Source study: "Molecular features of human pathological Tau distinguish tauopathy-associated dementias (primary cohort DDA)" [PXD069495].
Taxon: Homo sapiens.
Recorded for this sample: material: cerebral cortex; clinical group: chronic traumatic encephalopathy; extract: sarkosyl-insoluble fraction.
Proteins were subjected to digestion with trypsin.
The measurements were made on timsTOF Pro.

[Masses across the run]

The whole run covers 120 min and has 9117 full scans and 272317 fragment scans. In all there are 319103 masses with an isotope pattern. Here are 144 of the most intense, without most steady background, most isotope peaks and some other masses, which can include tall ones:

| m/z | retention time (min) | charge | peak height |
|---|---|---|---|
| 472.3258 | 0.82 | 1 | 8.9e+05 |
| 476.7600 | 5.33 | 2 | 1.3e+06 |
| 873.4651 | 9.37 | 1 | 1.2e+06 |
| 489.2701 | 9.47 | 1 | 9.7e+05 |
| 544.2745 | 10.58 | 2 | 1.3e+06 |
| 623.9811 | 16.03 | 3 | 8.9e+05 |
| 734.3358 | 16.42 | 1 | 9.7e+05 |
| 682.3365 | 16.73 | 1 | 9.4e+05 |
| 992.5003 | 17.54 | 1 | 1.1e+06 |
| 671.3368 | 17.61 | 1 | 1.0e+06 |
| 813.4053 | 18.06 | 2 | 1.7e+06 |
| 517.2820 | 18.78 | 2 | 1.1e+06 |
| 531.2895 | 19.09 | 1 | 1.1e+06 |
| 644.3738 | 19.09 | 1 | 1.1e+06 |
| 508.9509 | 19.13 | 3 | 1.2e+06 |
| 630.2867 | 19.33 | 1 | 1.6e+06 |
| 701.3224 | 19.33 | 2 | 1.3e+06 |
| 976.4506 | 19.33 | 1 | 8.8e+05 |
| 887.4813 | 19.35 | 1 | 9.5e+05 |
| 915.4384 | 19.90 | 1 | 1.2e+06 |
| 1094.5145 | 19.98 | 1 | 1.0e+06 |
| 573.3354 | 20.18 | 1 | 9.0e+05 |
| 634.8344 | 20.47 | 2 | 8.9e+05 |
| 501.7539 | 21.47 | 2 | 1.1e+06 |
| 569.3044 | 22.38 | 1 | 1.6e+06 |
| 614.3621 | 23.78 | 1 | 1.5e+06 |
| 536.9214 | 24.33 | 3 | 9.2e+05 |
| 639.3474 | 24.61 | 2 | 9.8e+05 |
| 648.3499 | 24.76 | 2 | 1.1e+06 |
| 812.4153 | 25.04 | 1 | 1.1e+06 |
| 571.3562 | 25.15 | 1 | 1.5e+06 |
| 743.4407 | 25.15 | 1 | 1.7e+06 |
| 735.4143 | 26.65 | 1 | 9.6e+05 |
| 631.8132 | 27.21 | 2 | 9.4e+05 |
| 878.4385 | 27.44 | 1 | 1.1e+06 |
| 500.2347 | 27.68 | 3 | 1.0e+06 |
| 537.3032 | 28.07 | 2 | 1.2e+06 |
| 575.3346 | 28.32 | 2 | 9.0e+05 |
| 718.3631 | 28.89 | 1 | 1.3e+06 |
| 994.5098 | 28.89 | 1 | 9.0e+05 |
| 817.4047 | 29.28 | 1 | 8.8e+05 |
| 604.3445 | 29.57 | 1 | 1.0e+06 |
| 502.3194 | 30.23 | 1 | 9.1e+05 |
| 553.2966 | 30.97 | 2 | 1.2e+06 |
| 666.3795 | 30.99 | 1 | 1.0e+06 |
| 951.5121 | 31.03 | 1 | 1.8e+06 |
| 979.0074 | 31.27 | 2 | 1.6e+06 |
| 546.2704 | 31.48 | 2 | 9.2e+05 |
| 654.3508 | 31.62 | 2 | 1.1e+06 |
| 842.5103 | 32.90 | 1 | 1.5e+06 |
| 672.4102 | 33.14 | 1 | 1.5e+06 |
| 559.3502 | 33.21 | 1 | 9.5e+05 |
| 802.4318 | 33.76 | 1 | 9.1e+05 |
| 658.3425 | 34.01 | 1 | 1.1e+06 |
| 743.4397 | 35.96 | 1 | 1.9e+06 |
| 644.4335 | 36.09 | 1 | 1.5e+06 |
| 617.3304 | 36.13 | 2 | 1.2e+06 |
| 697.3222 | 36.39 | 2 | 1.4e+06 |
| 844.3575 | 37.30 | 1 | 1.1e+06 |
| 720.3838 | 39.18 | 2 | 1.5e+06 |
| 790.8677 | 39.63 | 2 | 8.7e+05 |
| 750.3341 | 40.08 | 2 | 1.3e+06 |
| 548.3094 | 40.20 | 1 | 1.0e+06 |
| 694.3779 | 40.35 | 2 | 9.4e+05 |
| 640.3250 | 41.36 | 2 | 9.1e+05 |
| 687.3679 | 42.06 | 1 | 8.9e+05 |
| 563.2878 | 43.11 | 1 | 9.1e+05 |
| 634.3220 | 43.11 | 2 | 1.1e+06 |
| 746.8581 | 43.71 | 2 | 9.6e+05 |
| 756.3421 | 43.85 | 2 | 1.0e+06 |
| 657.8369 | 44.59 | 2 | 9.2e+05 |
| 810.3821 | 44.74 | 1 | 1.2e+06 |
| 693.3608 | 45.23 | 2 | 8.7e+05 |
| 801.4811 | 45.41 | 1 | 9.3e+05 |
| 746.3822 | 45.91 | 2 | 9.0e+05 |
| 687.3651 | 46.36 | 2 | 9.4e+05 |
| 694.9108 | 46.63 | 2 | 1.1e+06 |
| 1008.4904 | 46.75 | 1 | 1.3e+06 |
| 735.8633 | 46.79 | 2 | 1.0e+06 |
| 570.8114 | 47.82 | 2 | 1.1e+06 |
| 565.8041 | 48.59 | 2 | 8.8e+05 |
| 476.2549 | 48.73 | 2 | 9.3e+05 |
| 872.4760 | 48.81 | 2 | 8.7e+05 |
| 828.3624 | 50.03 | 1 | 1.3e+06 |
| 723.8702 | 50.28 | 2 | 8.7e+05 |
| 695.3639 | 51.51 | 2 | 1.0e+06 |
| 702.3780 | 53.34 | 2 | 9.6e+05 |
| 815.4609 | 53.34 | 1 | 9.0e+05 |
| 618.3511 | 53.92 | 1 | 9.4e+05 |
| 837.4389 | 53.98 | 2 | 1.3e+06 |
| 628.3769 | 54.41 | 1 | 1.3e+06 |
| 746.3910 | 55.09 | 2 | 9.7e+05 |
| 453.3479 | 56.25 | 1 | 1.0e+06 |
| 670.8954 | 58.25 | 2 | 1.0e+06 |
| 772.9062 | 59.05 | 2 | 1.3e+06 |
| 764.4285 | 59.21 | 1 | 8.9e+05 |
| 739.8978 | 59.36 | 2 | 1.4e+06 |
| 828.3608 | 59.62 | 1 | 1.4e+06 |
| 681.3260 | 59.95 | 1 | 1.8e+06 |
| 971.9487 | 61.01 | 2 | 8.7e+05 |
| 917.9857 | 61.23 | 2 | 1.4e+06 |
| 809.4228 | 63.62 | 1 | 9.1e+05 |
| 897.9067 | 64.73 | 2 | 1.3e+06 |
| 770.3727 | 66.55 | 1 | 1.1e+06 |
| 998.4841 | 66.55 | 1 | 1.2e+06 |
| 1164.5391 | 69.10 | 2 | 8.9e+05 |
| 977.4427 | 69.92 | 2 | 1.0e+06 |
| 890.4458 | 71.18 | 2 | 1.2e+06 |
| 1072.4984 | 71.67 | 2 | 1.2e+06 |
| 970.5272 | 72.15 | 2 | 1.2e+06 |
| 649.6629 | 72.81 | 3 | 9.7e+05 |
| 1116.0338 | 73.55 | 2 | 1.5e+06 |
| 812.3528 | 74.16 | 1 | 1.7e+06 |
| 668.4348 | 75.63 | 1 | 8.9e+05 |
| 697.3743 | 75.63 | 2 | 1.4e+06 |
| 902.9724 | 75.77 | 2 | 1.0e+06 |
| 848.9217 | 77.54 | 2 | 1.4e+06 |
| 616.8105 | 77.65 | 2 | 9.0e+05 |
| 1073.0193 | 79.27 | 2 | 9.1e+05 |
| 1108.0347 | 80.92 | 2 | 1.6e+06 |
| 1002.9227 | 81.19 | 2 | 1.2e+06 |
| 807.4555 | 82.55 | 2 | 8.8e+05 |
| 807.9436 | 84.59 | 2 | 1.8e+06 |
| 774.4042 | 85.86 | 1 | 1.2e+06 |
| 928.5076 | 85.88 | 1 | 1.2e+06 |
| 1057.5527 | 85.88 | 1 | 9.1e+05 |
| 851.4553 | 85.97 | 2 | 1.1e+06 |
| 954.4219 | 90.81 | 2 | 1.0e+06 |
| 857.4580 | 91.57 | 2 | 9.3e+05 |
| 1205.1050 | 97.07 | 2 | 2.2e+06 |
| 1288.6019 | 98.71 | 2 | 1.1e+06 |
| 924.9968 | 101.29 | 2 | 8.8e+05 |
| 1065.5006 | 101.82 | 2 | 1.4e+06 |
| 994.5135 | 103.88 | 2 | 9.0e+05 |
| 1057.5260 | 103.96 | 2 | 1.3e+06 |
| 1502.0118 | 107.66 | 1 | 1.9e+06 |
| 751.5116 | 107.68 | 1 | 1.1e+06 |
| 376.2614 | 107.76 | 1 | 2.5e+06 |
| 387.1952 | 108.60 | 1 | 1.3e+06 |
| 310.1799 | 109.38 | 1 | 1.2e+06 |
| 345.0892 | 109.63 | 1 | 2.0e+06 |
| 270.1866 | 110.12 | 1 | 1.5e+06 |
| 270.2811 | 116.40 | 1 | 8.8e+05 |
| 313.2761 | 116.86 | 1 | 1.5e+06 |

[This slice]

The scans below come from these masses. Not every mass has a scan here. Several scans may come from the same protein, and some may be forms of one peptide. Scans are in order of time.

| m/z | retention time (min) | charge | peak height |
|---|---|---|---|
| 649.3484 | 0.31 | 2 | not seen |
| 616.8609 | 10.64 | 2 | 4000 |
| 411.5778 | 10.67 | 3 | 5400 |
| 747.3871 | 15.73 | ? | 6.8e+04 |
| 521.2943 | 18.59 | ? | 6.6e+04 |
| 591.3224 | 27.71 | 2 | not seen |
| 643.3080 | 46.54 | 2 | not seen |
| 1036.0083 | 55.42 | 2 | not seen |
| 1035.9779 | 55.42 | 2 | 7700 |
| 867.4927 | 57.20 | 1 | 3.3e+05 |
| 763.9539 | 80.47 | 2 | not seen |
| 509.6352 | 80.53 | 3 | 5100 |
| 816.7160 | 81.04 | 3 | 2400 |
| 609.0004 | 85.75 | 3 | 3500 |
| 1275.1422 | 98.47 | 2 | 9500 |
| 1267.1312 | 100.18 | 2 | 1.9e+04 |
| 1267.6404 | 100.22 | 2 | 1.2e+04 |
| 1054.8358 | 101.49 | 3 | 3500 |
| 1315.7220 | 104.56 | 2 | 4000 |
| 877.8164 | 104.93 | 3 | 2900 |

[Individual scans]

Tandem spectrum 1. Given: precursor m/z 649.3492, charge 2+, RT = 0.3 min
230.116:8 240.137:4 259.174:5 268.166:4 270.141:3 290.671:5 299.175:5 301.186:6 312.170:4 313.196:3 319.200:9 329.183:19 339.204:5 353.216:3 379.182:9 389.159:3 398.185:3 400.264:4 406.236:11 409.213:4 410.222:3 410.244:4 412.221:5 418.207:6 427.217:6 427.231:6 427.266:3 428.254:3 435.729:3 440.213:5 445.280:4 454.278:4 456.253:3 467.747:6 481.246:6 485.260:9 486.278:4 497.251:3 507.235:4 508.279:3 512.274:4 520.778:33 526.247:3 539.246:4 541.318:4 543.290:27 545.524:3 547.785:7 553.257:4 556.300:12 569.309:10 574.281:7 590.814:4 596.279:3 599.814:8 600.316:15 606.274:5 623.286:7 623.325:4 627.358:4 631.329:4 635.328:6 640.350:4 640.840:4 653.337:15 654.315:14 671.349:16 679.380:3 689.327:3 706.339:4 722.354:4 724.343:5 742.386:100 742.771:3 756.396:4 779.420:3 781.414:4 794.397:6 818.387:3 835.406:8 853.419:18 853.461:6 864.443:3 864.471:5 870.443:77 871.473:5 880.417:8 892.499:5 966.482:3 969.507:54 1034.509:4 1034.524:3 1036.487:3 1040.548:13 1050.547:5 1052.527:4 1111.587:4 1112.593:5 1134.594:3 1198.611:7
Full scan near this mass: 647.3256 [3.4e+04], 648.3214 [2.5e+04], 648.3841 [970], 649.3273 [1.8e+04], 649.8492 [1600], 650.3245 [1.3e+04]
Best candidate: VSAAVQAQHSATK
Confidence in the match: almost certain
Matched peaks:
230.116	int SAA
240.137	b3-H2O
301.186	y3-H2O
319.200	y3
329.183	b4
406.236	y4
410.244	b5-H2O
427.217	y8-NH3 2+
427.231	int VQAQ
428.254	b5
435.729	y8 2+
481.246	b10-H2O 2+
485.260	y9 2+
512.274	y10-NH3 2+
520.778	y10 2+
543.290	y5
547.785	y11-NH3 2+
556.300	b6
590.814	y12-H2O 2+
599.814	y12 2+
627.358	b7
640.350	precursor-H2O 2+
640.840	precursor-NH3 2+
653.337	y6-H2O
654.315	y6-NH3
671.349	y6
742.386	y7
853.419	y8-NH3
870.443	y8
969.507	y9
1040.548	y10
1050.547	b11
1111.587	y11
1112.593	y11 13C
1198.611	y12

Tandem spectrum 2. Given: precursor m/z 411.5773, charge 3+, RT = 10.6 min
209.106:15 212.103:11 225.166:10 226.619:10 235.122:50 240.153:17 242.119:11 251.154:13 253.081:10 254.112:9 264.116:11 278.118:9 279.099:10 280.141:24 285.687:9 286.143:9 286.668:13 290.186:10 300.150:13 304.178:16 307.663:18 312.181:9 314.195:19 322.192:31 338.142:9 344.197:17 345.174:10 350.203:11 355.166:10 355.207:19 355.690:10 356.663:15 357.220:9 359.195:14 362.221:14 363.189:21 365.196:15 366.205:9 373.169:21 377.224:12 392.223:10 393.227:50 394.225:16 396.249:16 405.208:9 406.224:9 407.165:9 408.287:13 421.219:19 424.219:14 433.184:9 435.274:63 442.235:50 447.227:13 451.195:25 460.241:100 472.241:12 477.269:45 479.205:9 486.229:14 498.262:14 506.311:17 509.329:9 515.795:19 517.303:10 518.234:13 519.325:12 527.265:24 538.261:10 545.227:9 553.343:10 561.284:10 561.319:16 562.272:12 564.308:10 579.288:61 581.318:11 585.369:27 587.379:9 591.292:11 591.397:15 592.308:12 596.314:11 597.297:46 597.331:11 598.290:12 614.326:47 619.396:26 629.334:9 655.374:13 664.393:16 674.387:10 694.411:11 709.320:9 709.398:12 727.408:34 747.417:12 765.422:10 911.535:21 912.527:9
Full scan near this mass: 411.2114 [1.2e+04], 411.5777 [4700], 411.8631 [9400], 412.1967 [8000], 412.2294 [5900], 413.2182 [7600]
Best candidate: LAHALLHTQTK
Confidence in the match: almost certain
Matched peaks:
280.141	int AHA
304.178	b3-H2O
322.192	b3
350.203	y9 3+
355.207	y6-H2O 2+
359.195	y3-NH3
393.227	b4
435.274	int HALL
460.241	y4-NH3
477.269	y4
506.311	b5
515.795	y9-H2O 2+
591.397	a6
596.314	y5-H2O
597.297	y5-NH3
614.326	y5
619.396	b6
709.398	y6-H2O
727.408	y6
911.535	y8

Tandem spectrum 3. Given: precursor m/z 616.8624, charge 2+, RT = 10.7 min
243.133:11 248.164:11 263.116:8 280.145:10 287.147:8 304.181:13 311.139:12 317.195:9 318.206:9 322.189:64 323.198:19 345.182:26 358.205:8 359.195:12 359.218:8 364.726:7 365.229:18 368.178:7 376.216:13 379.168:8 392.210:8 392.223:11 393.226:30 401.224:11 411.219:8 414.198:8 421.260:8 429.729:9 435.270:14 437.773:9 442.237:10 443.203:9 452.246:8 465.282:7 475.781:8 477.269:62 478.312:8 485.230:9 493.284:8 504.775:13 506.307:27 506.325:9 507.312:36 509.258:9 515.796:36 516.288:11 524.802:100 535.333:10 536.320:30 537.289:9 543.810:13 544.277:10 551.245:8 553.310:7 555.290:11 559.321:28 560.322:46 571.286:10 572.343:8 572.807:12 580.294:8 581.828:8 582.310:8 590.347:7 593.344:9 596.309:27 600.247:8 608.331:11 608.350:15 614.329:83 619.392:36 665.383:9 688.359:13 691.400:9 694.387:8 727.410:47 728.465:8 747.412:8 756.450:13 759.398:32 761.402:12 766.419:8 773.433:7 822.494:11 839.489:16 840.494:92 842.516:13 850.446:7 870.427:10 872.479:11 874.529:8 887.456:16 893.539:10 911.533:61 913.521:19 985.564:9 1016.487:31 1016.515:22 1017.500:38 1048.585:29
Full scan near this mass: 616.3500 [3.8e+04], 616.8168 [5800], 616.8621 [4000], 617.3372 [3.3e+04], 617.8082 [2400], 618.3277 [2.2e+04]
Same neutral mass as scan 2, at another charge and at about the same time. The peaks in common include that scan's b3, b4, b5, b6, y4, y5, y6 and y8.
Best candidate: LAHALLHTQTK
Confidence in the match: almost certain
Matched peaks:
248.164	y2
304.181	b3-H2O
322.189	b3
358.205	y3-H2O
359.195	y3-NH3
365.229	a4
376.216	y3
393.226	b4
435.270	int HALL
465.282	int LLHT
477.269	y4
478.312	a5
493.284	b9 2+
506.307	b5
515.796	y9-H2O 2+
516.288	y9-NH3 2+
524.802	y9 2+
543.810	b10 2+
560.322	y10 2+
596.309	y5-H2O
608.350	precursor-NH3 2+
614.329	y5
619.392	b6
727.410	y6
756.450	b7
822.494	y7-H2O
839.489	b8-H2O
840.494	y7
911.533	y8
985.564	b9
1048.585	y9
Apparently also in the isolation window: SKEQAELEAAR, 2+, precursor 616.32. Ions: y3 317.195, b5 544.277, y5 559.321, y7 759.398, y8 887.456

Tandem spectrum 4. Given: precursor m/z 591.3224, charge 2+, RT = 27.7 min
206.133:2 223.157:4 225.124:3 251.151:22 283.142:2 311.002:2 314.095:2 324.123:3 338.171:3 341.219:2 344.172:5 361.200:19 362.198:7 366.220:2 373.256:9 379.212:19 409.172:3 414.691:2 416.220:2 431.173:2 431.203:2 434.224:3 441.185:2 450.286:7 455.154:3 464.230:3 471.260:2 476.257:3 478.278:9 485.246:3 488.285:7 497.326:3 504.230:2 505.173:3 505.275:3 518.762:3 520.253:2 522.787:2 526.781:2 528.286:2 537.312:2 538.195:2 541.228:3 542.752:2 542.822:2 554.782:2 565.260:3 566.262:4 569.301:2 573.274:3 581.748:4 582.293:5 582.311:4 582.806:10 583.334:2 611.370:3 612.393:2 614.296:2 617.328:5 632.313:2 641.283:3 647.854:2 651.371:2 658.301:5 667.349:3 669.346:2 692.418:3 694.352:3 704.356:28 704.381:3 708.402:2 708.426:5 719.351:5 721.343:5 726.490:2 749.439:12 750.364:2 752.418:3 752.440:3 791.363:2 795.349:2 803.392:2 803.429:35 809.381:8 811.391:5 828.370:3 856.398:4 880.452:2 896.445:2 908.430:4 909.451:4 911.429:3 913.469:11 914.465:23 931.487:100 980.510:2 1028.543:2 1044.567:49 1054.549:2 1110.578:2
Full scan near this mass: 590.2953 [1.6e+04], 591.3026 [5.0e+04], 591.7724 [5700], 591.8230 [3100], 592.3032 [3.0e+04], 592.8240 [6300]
Best candidate: HLQVSEDVVR
Confidence in the match: almost certain
Matched peaks:
223.157	a2
251.151	b2
341.219	int LQV
344.172	y6-NH3 2+
361.200	b3-H2O
373.256	y3
379.212	b3
450.286	a4
471.260	y4-NH3
478.278	b4
488.285	y4
522.787	y9 2+
582.311	precursor-H2O 2+
582.806	precursor-NH3 2+
617.328	y5
694.352	b6
704.356	y6
791.363	b7-H2O
803.429	y7
809.381	b7
913.469	y8-H2O
914.465	y8-NH3
931.487	y8
1044.567	y9

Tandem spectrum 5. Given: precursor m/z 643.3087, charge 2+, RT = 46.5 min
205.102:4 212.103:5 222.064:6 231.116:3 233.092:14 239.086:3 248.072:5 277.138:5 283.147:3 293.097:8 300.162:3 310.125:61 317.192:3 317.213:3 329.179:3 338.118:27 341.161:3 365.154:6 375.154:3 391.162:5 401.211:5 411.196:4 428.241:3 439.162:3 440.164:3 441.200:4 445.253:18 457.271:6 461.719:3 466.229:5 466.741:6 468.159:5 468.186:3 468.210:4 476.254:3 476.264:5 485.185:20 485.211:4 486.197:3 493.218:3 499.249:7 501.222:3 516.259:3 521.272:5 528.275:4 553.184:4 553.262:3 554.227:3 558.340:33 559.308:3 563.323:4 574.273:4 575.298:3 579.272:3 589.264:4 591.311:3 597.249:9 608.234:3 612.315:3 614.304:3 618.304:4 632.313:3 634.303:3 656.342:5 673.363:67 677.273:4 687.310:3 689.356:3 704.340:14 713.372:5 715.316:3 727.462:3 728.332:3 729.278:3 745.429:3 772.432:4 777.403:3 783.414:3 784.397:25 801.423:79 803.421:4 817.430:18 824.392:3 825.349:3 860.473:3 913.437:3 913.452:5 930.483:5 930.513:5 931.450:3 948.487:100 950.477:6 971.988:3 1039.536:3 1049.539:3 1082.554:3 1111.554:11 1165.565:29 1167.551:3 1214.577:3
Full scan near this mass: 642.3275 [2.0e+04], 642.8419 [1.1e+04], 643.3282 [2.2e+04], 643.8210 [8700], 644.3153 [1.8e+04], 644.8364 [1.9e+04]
Best candidate: C[+71.0371]YFQDLQAAR
Confidence in the match: almost certain
Matched peaks:
300.162	y3-NH3
310.125	a2
317.192	y3
338.118	b2
391.162	int FQD
401.211	y7 2+
445.253	y4
466.229	y8-NH3 2+
485.185	b3
554.227	int YFQD
558.340	y5
634.303	precursor-H2O 2+
656.342	y6-NH3
673.363	y6
783.414	y7-H2O
784.397	y7-NH3
801.423	y7
930.483	y8-H2O
931.450	y8-NH3
948.487	y8
1111.554	y9

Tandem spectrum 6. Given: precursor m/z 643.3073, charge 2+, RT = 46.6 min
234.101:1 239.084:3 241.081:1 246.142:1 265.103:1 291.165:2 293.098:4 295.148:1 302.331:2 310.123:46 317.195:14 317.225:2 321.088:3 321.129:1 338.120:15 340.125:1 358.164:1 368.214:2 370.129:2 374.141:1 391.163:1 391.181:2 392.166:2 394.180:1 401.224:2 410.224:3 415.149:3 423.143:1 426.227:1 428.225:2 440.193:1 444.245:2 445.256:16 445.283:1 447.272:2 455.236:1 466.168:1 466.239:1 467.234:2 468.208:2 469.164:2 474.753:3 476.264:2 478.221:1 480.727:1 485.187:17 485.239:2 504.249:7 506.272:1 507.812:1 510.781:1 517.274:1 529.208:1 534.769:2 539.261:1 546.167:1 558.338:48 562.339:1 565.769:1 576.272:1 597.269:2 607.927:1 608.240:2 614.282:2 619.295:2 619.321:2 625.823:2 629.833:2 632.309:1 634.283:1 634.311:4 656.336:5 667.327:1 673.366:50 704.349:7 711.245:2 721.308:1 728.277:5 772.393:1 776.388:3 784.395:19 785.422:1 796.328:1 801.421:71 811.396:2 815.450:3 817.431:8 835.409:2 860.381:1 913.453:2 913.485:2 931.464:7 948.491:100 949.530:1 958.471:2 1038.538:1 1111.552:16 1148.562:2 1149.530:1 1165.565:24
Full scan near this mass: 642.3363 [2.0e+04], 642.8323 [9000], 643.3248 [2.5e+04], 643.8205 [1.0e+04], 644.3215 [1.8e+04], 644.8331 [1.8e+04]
Same precursor as scan 5 and at about the same time. Shared peaks include that scan's b3, y3, y4, y5, y6, y7, y8 and y9.
Best candidate: C[+71.0371]YFQDLQAAR
Confidence in the match: almost certain
Matched peaks:
310.123	a2
317.195	y3
338.120	b2
391.163	int FQD
428.225	y4-NH3
445.256	y4
466.239	y8-NH3 2+
474.753	y8 2+
485.187	b3
485.239	int QDLQ
504.249	int FQDL
558.338	y5
656.336	y6-NH3
673.366	y6
711.245	b5-NH3
728.277	b5
784.395	y7-NH3
801.421	y7
931.464	y8-NH3
948.491	y8
1111.552	y9

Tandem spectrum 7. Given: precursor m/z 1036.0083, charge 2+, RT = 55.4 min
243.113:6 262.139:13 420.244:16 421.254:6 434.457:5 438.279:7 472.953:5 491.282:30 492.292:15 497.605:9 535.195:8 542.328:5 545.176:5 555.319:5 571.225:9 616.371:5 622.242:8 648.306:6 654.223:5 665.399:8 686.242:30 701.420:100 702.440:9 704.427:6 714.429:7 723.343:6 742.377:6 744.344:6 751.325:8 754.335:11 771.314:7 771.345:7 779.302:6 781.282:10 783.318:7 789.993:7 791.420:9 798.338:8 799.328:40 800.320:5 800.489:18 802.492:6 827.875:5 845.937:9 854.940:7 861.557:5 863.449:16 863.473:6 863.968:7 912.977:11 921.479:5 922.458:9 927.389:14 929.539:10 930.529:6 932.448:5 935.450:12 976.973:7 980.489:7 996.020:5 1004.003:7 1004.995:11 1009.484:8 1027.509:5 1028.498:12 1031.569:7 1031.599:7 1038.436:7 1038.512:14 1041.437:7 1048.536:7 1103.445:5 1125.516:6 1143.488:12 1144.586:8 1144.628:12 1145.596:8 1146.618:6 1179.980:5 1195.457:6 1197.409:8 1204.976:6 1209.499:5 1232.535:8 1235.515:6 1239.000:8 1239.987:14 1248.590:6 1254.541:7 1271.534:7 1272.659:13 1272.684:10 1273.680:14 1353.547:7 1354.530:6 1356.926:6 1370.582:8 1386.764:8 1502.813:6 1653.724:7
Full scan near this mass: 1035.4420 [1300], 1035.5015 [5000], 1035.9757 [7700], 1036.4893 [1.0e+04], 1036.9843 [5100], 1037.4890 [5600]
Best candidate: [+27.9949]-AMDPQDLQNTEVPIATTAK
Confidence in the match: highly likely
Matched peaks:
420.244	y4
491.282	y5
571.225	b5
686.242	b6
701.420	y7
742.377	y14-NH3 2+
799.328	b7
800.489	y8
854.940	y16-NH3 2+
863.449	y16 2+
927.389	b8
929.539	y9
1027.509	precursor-NH3 2+
1041.437	b9
1144.628	y11
1271.534	b11
1272.684	y12
1273.680	y12 13C
1353.547	b12-NH3
1370.582	b12

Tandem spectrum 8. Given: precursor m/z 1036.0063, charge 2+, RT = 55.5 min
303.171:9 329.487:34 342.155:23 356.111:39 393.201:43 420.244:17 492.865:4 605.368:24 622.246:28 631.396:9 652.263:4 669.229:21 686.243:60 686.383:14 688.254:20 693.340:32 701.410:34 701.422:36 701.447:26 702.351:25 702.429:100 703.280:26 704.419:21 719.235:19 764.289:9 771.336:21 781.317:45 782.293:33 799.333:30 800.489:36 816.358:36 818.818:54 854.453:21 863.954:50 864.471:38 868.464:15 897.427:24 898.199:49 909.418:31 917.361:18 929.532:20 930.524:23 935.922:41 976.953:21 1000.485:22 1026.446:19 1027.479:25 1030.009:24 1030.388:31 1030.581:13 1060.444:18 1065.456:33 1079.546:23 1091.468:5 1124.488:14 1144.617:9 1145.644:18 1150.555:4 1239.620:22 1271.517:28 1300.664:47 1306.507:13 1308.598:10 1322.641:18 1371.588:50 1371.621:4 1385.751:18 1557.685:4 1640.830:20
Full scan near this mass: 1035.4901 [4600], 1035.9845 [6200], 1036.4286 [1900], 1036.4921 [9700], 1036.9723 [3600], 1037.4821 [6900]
Best candidate: [+27.9949]-AMDPQDLQNTEVPIATTAK
Confidence in the match: less likely
Matched peaks:
420.244	y4
669.229	b6-NH3
686.243	b6
701.422	y7
771.336	a7
781.317	b7-H2O
782.293	b7-NH3
799.333	b7
800.489	y8
854.453	y16-H2O 2+
929.532	y9
1027.479	precursor-NH3 2+
1030.581	y10
1124.488	b10-H2O
1144.617	y11
1271.517	b11
1385.751	y13

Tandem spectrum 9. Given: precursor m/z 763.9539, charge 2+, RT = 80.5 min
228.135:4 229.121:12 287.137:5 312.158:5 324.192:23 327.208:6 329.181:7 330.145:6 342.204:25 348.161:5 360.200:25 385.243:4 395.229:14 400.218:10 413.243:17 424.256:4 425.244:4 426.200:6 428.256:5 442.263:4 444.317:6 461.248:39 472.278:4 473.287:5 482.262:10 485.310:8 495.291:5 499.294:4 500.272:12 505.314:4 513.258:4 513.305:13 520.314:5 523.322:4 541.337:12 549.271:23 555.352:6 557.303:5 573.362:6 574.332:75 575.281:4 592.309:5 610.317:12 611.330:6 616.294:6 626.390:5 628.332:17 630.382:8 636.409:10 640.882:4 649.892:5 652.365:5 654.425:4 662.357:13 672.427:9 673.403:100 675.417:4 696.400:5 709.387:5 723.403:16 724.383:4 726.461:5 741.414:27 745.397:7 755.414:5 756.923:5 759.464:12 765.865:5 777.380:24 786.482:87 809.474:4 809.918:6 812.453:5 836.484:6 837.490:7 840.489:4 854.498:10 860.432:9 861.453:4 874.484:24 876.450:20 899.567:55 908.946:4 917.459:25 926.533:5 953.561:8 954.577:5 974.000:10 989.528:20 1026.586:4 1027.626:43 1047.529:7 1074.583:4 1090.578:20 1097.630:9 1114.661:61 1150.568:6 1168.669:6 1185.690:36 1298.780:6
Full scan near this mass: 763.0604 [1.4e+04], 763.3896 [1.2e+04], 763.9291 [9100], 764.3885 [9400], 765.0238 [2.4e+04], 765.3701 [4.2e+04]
Best candidate: EVLASQLLVLTGQR
Confidence in the match: almost certain
Matched peaks:
229.121	b2
287.137	int ASQ
324.192	b3-H2O
329.181	int SQL
342.204	b3
360.200	y3
385.243	a4
395.229	b4-H2O
400.218	int LASQ
413.243	b4
461.248	y4
472.278	a5
482.262	b5-H2O
500.272	b5
505.314	y9-H2O 2+
557.303	y5-NH3
574.332	y5
610.317	b6-H2O
628.332	b6
640.882	y12-H2O 2+
649.892	y12 2+
673.403	y6
723.403	b7-H2O
724.383	b7-NH3
741.414	b7
786.482	y7
836.484	b8-H2O
854.498	b8
899.567	y8
953.561	b9
1027.626	y9
1097.630	y10-NH3
1114.661	y10
1168.669	y11-NH3
1185.690	y11
1298.780	y12

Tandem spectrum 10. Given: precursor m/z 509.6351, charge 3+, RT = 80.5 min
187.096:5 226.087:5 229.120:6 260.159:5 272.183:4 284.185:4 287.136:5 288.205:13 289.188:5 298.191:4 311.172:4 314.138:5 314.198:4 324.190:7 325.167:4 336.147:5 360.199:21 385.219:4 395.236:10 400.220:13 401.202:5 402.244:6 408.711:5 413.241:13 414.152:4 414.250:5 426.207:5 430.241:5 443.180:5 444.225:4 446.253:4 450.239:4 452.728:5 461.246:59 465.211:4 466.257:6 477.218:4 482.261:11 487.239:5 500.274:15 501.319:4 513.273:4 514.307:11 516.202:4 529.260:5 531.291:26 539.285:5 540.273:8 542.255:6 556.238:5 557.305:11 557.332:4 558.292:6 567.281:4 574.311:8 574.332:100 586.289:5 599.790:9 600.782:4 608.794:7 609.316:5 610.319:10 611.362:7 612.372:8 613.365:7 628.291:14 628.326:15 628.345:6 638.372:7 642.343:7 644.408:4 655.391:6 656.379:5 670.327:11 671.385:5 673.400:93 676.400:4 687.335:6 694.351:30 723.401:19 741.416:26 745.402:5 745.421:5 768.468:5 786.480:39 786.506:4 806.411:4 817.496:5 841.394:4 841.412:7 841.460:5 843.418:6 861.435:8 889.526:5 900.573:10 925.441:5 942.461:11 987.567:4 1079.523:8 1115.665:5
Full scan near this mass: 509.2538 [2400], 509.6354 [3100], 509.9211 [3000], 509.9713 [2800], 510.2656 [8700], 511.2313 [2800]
Same neutral mass as scan 9, in a different charge state and at about the same time. Shared peaks include that scan's b5, b6, b7, y3, y4, y5, y6 and y7.
Best candidate: EVLASQLLVLTGQR
Confidence in the match: almost certain
Matched peaks:
229.120	b2
287.136	int ASQ
324.190	b3-H2O
360.199	y3
395.236	b4-H2O
400.220	int LASQ
413.241	b4
444.225	y4-NH3
461.246	y4
482.261	b5-H2O
500.274	b5
557.305	y5-NH3
574.332	y5
610.319	b6-H2O
628.326	b6
655.391	y6-H2O
656.379	y6-NH3
673.400	y6
723.401	b7-H2O
741.416	b7
768.468	y7-H2O
786.480	y7

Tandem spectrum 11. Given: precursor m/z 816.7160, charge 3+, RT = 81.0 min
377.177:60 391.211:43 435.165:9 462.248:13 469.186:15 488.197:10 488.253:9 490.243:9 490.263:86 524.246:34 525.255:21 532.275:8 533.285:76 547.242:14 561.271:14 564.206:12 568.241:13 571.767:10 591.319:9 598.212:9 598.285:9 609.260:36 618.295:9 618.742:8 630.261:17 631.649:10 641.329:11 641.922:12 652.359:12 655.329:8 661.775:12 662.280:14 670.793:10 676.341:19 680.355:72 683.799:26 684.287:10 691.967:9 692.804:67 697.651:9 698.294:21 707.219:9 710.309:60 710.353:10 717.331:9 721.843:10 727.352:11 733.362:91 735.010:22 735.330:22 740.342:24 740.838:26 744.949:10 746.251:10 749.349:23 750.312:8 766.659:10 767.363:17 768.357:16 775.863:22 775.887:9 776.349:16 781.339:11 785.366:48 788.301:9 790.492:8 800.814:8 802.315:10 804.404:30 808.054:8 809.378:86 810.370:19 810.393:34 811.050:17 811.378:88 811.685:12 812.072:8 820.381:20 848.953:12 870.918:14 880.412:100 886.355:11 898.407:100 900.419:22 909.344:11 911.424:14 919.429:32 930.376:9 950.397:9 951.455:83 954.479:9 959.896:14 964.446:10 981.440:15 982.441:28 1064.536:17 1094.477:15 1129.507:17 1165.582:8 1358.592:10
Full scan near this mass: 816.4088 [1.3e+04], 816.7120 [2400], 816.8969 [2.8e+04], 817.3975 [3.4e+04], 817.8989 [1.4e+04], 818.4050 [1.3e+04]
Best candidate: HGESIC[+71.0371]LSPC[+71.0371]NTLAAVTDDFGR
Confidence in the match: almost certain
Matched peaks:
488.253	int SIC[+71.0371]L
524.246	b5
609.260	y5
683.799	b12-H2O 2+
684.287	b12-NH3 2+
692.804	b12 2+
698.294	b6
710.309	y6
727.352	y13 2+
740.342	b13-H2O 2+
740.838	b13-NH3 2+
749.349	b13 2+
767.363	y14-NH3 2+
775.863	y14 2+
776.349	b14-NH3 2+
809.378	y7
810.370	y15-H2O 2+
811.050	precursor-NH3 3+
811.378	b7
820.381	b15 2+
880.412	y8
898.407	b8
911.424	b17-H2O 2+
951.455	y9
1064.536	y10
1165.582	y11

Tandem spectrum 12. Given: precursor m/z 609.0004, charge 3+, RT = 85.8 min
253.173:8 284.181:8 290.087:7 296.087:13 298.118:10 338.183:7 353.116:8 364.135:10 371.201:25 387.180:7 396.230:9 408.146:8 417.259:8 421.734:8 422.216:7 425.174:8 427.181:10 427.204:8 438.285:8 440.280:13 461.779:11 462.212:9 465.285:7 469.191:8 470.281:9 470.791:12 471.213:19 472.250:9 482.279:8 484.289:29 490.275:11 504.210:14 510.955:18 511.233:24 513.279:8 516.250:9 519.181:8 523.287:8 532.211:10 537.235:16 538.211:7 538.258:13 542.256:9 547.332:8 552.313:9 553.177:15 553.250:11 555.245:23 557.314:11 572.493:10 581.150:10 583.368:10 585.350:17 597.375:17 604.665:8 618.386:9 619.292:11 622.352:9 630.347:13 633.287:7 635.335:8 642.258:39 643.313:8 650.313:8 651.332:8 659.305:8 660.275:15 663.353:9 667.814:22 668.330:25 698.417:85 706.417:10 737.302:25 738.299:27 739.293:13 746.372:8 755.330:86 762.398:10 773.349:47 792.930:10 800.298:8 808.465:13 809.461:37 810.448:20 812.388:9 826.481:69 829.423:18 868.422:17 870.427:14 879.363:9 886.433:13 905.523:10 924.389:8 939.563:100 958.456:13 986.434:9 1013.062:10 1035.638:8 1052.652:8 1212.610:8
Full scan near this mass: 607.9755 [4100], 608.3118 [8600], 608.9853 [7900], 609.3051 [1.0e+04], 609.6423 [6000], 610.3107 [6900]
Best candidate: QLEDC[+71.0371]LILQTLLHSK
Confidence in the match: almost certain
Matched peaks:
338.183	int LHS
371.201	y3
461.779	y8-NH3 2+
465.285	int TLLH
469.191	b4-NH3
470.281	y8 2+
484.289	y4
516.250	int DC[+71.0371]LI
532.211	int LEDC[+71.0371]
583.368	y10 2+
597.375	y5
642.258	b5-H2O
660.275	b5
698.417	y6
755.330	b6-H2O
773.349	b6
808.465	y7-H2O
809.461	y7-NH3
826.481	y7
868.422	b7-H2O
886.433	b7
939.563	y8
1035.638	y9-NH3
1052.652	y9

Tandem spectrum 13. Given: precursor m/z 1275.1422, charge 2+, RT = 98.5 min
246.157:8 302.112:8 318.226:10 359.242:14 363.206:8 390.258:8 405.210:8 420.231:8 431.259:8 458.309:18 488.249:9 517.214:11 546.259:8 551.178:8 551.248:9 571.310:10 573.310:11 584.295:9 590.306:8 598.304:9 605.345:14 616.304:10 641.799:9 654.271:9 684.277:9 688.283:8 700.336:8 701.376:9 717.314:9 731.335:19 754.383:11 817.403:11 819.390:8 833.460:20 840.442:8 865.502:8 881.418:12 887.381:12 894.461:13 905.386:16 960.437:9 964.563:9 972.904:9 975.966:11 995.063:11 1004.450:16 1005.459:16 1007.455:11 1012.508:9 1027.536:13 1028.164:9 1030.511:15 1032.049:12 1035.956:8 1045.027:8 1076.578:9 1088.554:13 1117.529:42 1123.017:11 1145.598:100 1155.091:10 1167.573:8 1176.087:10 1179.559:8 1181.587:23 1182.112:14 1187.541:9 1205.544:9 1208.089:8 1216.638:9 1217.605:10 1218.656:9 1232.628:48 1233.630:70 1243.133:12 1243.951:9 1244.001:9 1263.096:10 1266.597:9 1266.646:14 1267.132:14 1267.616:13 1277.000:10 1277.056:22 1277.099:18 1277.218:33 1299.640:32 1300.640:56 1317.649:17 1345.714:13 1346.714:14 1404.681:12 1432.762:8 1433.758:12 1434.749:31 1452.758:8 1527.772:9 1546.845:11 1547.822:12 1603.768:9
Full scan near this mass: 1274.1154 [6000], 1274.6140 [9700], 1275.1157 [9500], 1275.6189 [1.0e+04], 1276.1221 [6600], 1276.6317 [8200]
Best candidate: TSWLQDC[+71.0371]VLSLSPTNDLM[+15.9949]VIAR
Confidence in the match: almost certain
Matched peaks:
246.157	y2
359.242	y3
458.309	y4
488.249	b4
598.304	b5-H2O
605.345	y5
616.304	b5
731.335	b6
833.460	y7
887.381	b7-H2O
905.386	b7
1004.450	b8
1005.459	b8 13C
1117.529	b9
1145.598	y10
1187.541	b10-NH3
1232.628	y11
1233.630	y11 13C
1243.133	precursor-CH4SO 2+
1299.640	b11-H2O
1300.640	b11-NH3
1317.649	b11
1345.714	y12
1346.714	y12 13C
1404.681	b12
1432.762	y13
1433.758	y13 13C

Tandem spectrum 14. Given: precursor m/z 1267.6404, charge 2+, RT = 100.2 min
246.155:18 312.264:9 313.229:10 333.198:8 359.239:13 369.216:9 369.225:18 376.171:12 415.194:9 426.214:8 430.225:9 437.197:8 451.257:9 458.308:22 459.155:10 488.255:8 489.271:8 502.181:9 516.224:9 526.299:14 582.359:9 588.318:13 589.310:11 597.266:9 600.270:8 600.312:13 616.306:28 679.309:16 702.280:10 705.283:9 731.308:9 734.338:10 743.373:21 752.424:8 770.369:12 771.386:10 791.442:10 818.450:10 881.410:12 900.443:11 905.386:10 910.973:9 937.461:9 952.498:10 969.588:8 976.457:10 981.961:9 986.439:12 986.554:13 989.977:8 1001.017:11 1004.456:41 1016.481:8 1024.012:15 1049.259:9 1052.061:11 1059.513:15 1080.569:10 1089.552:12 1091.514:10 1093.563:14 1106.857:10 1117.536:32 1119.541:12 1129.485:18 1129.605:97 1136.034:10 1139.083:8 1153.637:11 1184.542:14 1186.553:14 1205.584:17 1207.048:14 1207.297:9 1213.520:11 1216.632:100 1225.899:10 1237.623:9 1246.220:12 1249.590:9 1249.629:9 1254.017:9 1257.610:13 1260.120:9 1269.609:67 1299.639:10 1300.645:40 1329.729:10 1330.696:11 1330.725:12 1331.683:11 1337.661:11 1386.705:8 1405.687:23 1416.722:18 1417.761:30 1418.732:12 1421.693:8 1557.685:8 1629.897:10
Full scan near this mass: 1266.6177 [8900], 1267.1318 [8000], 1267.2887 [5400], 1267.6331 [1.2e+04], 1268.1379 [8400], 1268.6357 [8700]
Best candidate: TSWLQDC[+71.0371]VLSLSPTNDLMVIAR via the M+1 peak
Confidence in the match: more likely than not
Matched peaks:
246.155	y2
359.239	y3
458.308	y4
488.255	b4
588.318	a5
600.312	y11-NH3 2+
616.306	b5
905.386	b7
976.457	a8
986.439	b8-H2O
1004.456	b8
1117.536	b9
1129.605	y10
1186.553	b10-H2O
1216.632	y11
1299.639	b11-H2O
1300.645	b11-NH3
1329.729	y12
1330.725	y12 13C

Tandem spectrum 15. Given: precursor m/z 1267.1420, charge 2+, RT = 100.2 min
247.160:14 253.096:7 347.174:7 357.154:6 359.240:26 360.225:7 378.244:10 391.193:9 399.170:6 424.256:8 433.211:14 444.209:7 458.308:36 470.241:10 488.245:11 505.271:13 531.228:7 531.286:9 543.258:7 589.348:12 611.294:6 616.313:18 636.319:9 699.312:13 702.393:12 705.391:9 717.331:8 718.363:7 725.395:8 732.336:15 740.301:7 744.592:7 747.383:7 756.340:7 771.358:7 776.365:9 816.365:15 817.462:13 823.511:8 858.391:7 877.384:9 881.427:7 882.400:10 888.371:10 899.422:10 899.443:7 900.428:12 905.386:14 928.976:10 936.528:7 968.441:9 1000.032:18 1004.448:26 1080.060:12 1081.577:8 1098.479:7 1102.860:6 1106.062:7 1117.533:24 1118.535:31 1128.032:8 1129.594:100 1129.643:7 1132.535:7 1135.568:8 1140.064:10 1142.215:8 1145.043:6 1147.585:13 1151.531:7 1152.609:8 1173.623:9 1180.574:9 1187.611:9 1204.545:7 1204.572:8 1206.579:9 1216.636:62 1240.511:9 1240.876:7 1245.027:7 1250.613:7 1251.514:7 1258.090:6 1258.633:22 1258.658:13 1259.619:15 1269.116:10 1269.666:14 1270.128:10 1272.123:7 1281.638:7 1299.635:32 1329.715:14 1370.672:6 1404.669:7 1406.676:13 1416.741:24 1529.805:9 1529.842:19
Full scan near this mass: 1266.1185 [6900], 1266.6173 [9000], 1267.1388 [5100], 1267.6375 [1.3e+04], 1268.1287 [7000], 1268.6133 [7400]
Compared with scan 13, this peptide measures about 16.00 Da lighter. The peaks in common include that scan's b4, b5, b7, b8, b9, b12, y3 and y4. Shifted by that mass: scan 13's y5 to 589.348, y7 to 817.462, y10 to 1129.594, y11 to 1216.636, y12 to 1329.715.
Best candidate: TSWLQDC[+71.0371]VLSLSPTNDLMVIAR
Confidence in the match: almost certain
Matched peaks:
347.174	a3
357.154	b3-H2O
359.240	y3
444.209	int TNDL
458.308	y4
470.241	b4-H2O
488.245	b4
543.258	int WLQD
589.348	y5
616.313	b5
817.462	y7
877.384	a7
888.371	b7-NH3
905.386	b7
1004.448	b8
1080.060	y19 2+
1117.533	b9
1118.535	b9 13C
1129.594	y10
1204.572	b10
1216.636	y11
1258.633	precursor-NH3 2+
1299.635	b11-H2O
1329.715	y12
1404.669	b12
1416.741	y13
1529.842	y14

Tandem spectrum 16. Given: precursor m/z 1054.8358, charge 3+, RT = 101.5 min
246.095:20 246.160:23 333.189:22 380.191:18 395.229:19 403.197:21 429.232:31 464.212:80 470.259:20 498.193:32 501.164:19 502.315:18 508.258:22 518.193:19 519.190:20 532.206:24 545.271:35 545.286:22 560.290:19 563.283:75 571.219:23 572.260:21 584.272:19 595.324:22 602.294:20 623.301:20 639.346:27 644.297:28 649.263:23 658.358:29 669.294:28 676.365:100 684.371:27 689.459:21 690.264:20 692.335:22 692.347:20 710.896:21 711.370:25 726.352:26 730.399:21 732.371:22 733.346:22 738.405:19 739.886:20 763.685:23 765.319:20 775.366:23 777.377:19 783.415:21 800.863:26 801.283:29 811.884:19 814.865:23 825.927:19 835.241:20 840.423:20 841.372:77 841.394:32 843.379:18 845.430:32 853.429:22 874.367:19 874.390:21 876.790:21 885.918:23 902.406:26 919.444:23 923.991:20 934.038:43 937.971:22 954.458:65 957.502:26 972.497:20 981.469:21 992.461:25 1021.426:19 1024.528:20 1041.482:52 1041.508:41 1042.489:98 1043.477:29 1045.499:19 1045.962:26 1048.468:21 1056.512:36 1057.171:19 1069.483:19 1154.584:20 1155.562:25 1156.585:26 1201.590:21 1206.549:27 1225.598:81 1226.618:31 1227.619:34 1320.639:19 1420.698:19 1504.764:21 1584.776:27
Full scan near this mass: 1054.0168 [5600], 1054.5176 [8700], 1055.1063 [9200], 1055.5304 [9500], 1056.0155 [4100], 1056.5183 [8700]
Best candidate: FSQTVLGADSEALTDSWEALSLDTEYWK
Confidence in the match: highly likely
Matched peaks:
333.189	y2
429.232	int LSLD
464.212	b4
545.271	b5-H2O
563.283	b5
658.358	b6-H2O
676.365	b6
726.352	y5
841.372	y6
919.444	b9
954.458	y7
1041.482	y8
1154.584	y9
1206.549	b12
1225.598	y10
1420.698	b14

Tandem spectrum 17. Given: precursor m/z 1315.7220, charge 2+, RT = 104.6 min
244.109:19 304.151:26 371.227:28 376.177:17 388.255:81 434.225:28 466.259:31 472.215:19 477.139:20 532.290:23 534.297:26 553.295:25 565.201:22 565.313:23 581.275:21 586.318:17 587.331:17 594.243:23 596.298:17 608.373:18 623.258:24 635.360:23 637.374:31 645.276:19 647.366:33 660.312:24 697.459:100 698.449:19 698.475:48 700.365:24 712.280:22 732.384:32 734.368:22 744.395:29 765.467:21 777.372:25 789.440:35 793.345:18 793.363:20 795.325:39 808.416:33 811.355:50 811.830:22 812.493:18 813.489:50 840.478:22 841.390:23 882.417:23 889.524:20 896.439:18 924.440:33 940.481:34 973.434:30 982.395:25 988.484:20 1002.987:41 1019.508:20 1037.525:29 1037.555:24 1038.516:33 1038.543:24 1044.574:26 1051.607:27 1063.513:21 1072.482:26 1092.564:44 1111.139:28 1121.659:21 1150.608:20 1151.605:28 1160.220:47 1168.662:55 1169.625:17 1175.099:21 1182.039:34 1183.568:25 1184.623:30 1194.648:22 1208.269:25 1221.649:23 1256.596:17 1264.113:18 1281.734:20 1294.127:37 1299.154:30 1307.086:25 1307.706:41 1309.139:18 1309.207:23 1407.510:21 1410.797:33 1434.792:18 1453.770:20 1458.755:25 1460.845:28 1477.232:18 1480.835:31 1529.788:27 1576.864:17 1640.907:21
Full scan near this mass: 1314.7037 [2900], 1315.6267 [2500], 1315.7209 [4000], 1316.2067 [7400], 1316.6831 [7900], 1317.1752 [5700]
Best candidate: FYTENGVLLLAQLLNEDPVLQLK
Confidence in the match: almost certain
Matched peaks:
371.227	y3-NH3
388.255	y3
697.459	y6
712.280	b6
793.345	b7-H2O
811.355	b7
812.493	y7
924.440	b8
1019.508	b9-H2O
1037.525	b9
1037.555	y9-H2O
1038.543	y9-NH3
1150.608	b10
1151.605	b10 13C
1168.662	y10
1221.649	b11
1281.734	y11
1480.835	y13

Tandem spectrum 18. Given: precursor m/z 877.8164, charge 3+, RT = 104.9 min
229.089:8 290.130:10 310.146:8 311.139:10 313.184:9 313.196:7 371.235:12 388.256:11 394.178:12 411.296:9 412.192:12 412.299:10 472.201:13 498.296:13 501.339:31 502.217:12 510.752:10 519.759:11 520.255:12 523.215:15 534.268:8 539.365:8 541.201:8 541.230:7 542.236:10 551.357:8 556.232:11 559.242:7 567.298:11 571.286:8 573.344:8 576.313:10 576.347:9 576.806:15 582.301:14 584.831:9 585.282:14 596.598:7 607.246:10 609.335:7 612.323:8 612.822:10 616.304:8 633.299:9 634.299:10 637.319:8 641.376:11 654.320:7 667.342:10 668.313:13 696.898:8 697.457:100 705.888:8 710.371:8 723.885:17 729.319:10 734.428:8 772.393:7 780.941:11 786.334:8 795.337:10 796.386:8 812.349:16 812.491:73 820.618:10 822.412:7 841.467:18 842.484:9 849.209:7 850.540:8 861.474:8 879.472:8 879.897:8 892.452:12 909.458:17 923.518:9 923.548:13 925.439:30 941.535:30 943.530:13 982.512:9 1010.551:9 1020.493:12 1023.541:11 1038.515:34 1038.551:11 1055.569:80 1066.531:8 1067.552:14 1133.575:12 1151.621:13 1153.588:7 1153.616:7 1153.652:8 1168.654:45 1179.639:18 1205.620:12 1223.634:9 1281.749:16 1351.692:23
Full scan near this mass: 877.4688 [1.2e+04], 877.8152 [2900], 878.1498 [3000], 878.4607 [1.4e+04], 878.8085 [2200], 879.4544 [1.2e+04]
Compared with scan 17, this peptide measures about 1.00 Da heavier. Shared peaks include that scan's y3, y6, y7, y10 and y11. Shifted by that mass: that scan's b7 to 812.349, b8 to 925.439, b9 to 1038.515, b10 to 1151.621.
Best candidate: FYTEN[+0.9840]GVLLLAQLLNEDPVLQLK
Confidence in the match: highly likely
Matched peaks:
311.139	b2
371.235	y3-NH3
388.256	y3
394.178	b3-H2O
411.296	int LLLA
412.192	b3
472.201	int LNED
501.339	y4
523.215	b4-H2O
541.230	b4
551.357	int PVLQL
576.313	y10-NH3 2+
584.831	y10 2+
641.376	y11 2+
696.898	y12-NH3 2+
697.457	y6
812.349	b7
812.491	y7
923.518	y8-H2O
925.439	b8
941.535	y8
1020.493	b9-H2O
1038.515	b9
1038.551	y9-NH3
1055.569	y9
1133.575	b10-H2O
1151.621	b10
1168.654	y10
1205.620	b11-NH3
1281.749	y11

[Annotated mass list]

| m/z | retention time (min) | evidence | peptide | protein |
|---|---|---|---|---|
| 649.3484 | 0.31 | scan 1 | VSAAVQAQHSATK | RAB3GAP2 |
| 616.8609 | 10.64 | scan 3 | LAHALLHTQTK | RAB3GAP2 |
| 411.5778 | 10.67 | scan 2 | LAHALLHTQTK | RAB3GAP2 |
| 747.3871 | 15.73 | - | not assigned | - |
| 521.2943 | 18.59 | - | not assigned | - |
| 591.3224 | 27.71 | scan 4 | HLQVSEDVVR | RAB3GAP2 |
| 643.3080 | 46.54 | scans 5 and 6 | C[+71.0371]YFQDLQAAR | RAB3GAP2 |
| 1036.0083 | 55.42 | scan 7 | [+27.9949]-AMDPQDLQNTEVPIATTAK | RAB3GAP2 |
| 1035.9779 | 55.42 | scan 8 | [+27.9949]-AMDPQDLQNTEVPIATTAK (only a guess) | RAB3GAP2, if the peptide is right |
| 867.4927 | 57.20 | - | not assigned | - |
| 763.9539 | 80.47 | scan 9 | EVLASQLLVLTGQR | RAB3GAP2 |
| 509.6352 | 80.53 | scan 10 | EVLASQLLVLTGQR | RAB3GAP2 |
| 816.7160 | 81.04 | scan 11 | HGESIC[+71.0371]LSPC[+71.0371]NTLAAVTDDFGR | RAB3GAP2 |
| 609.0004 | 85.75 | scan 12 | QLEDC[+71.0371]LILQTLLHSK | RAB3GAP2 |
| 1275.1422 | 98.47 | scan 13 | TSWLQDC[+71.0371]VLSLSPTNDLM[+15.9949]VIAR | RAB3GAP2 |
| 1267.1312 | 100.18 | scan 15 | TSWLQDC[+71.0371]VLSLSPTNDLMVIAR | RAB3GAP2 |
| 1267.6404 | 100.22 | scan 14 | TSWLQDC[+71.0371]VLSLSPTNDLMVIAR via the M+1 peak (uncertain) | RAB3GAP2, if the peptide is right |
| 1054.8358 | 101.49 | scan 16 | FSQTVLGADSEALTDSWEALSLDTEYWK | RAB3GAP2 |
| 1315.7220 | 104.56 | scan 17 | FYTENGVLLLAQLLNEDPVLQLK | RAB3GAP2 |
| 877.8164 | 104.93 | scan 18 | FYTEN[+0.9840]GVLLLAQLLNEDPVLQLK | RAB3GAP2 |

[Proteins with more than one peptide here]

- Scans 1, 2, 3, 4, 5, 6, 7, 9, 10, 11, 12, 13, 15, 16, 17 and 18: 11 peptides of Rab3 GTPase-activating protein non-catalytic subunit (RAB3GAP2, Q9H2M9). These scans cover residues 9-18, 72-93, 167-189, 386-407, 860-887, 892-906, 1221-1233, 1262-1271, 1298-1322 and 1341-1359 of its 1393 residues. Scans 8 and 14 may belong here too.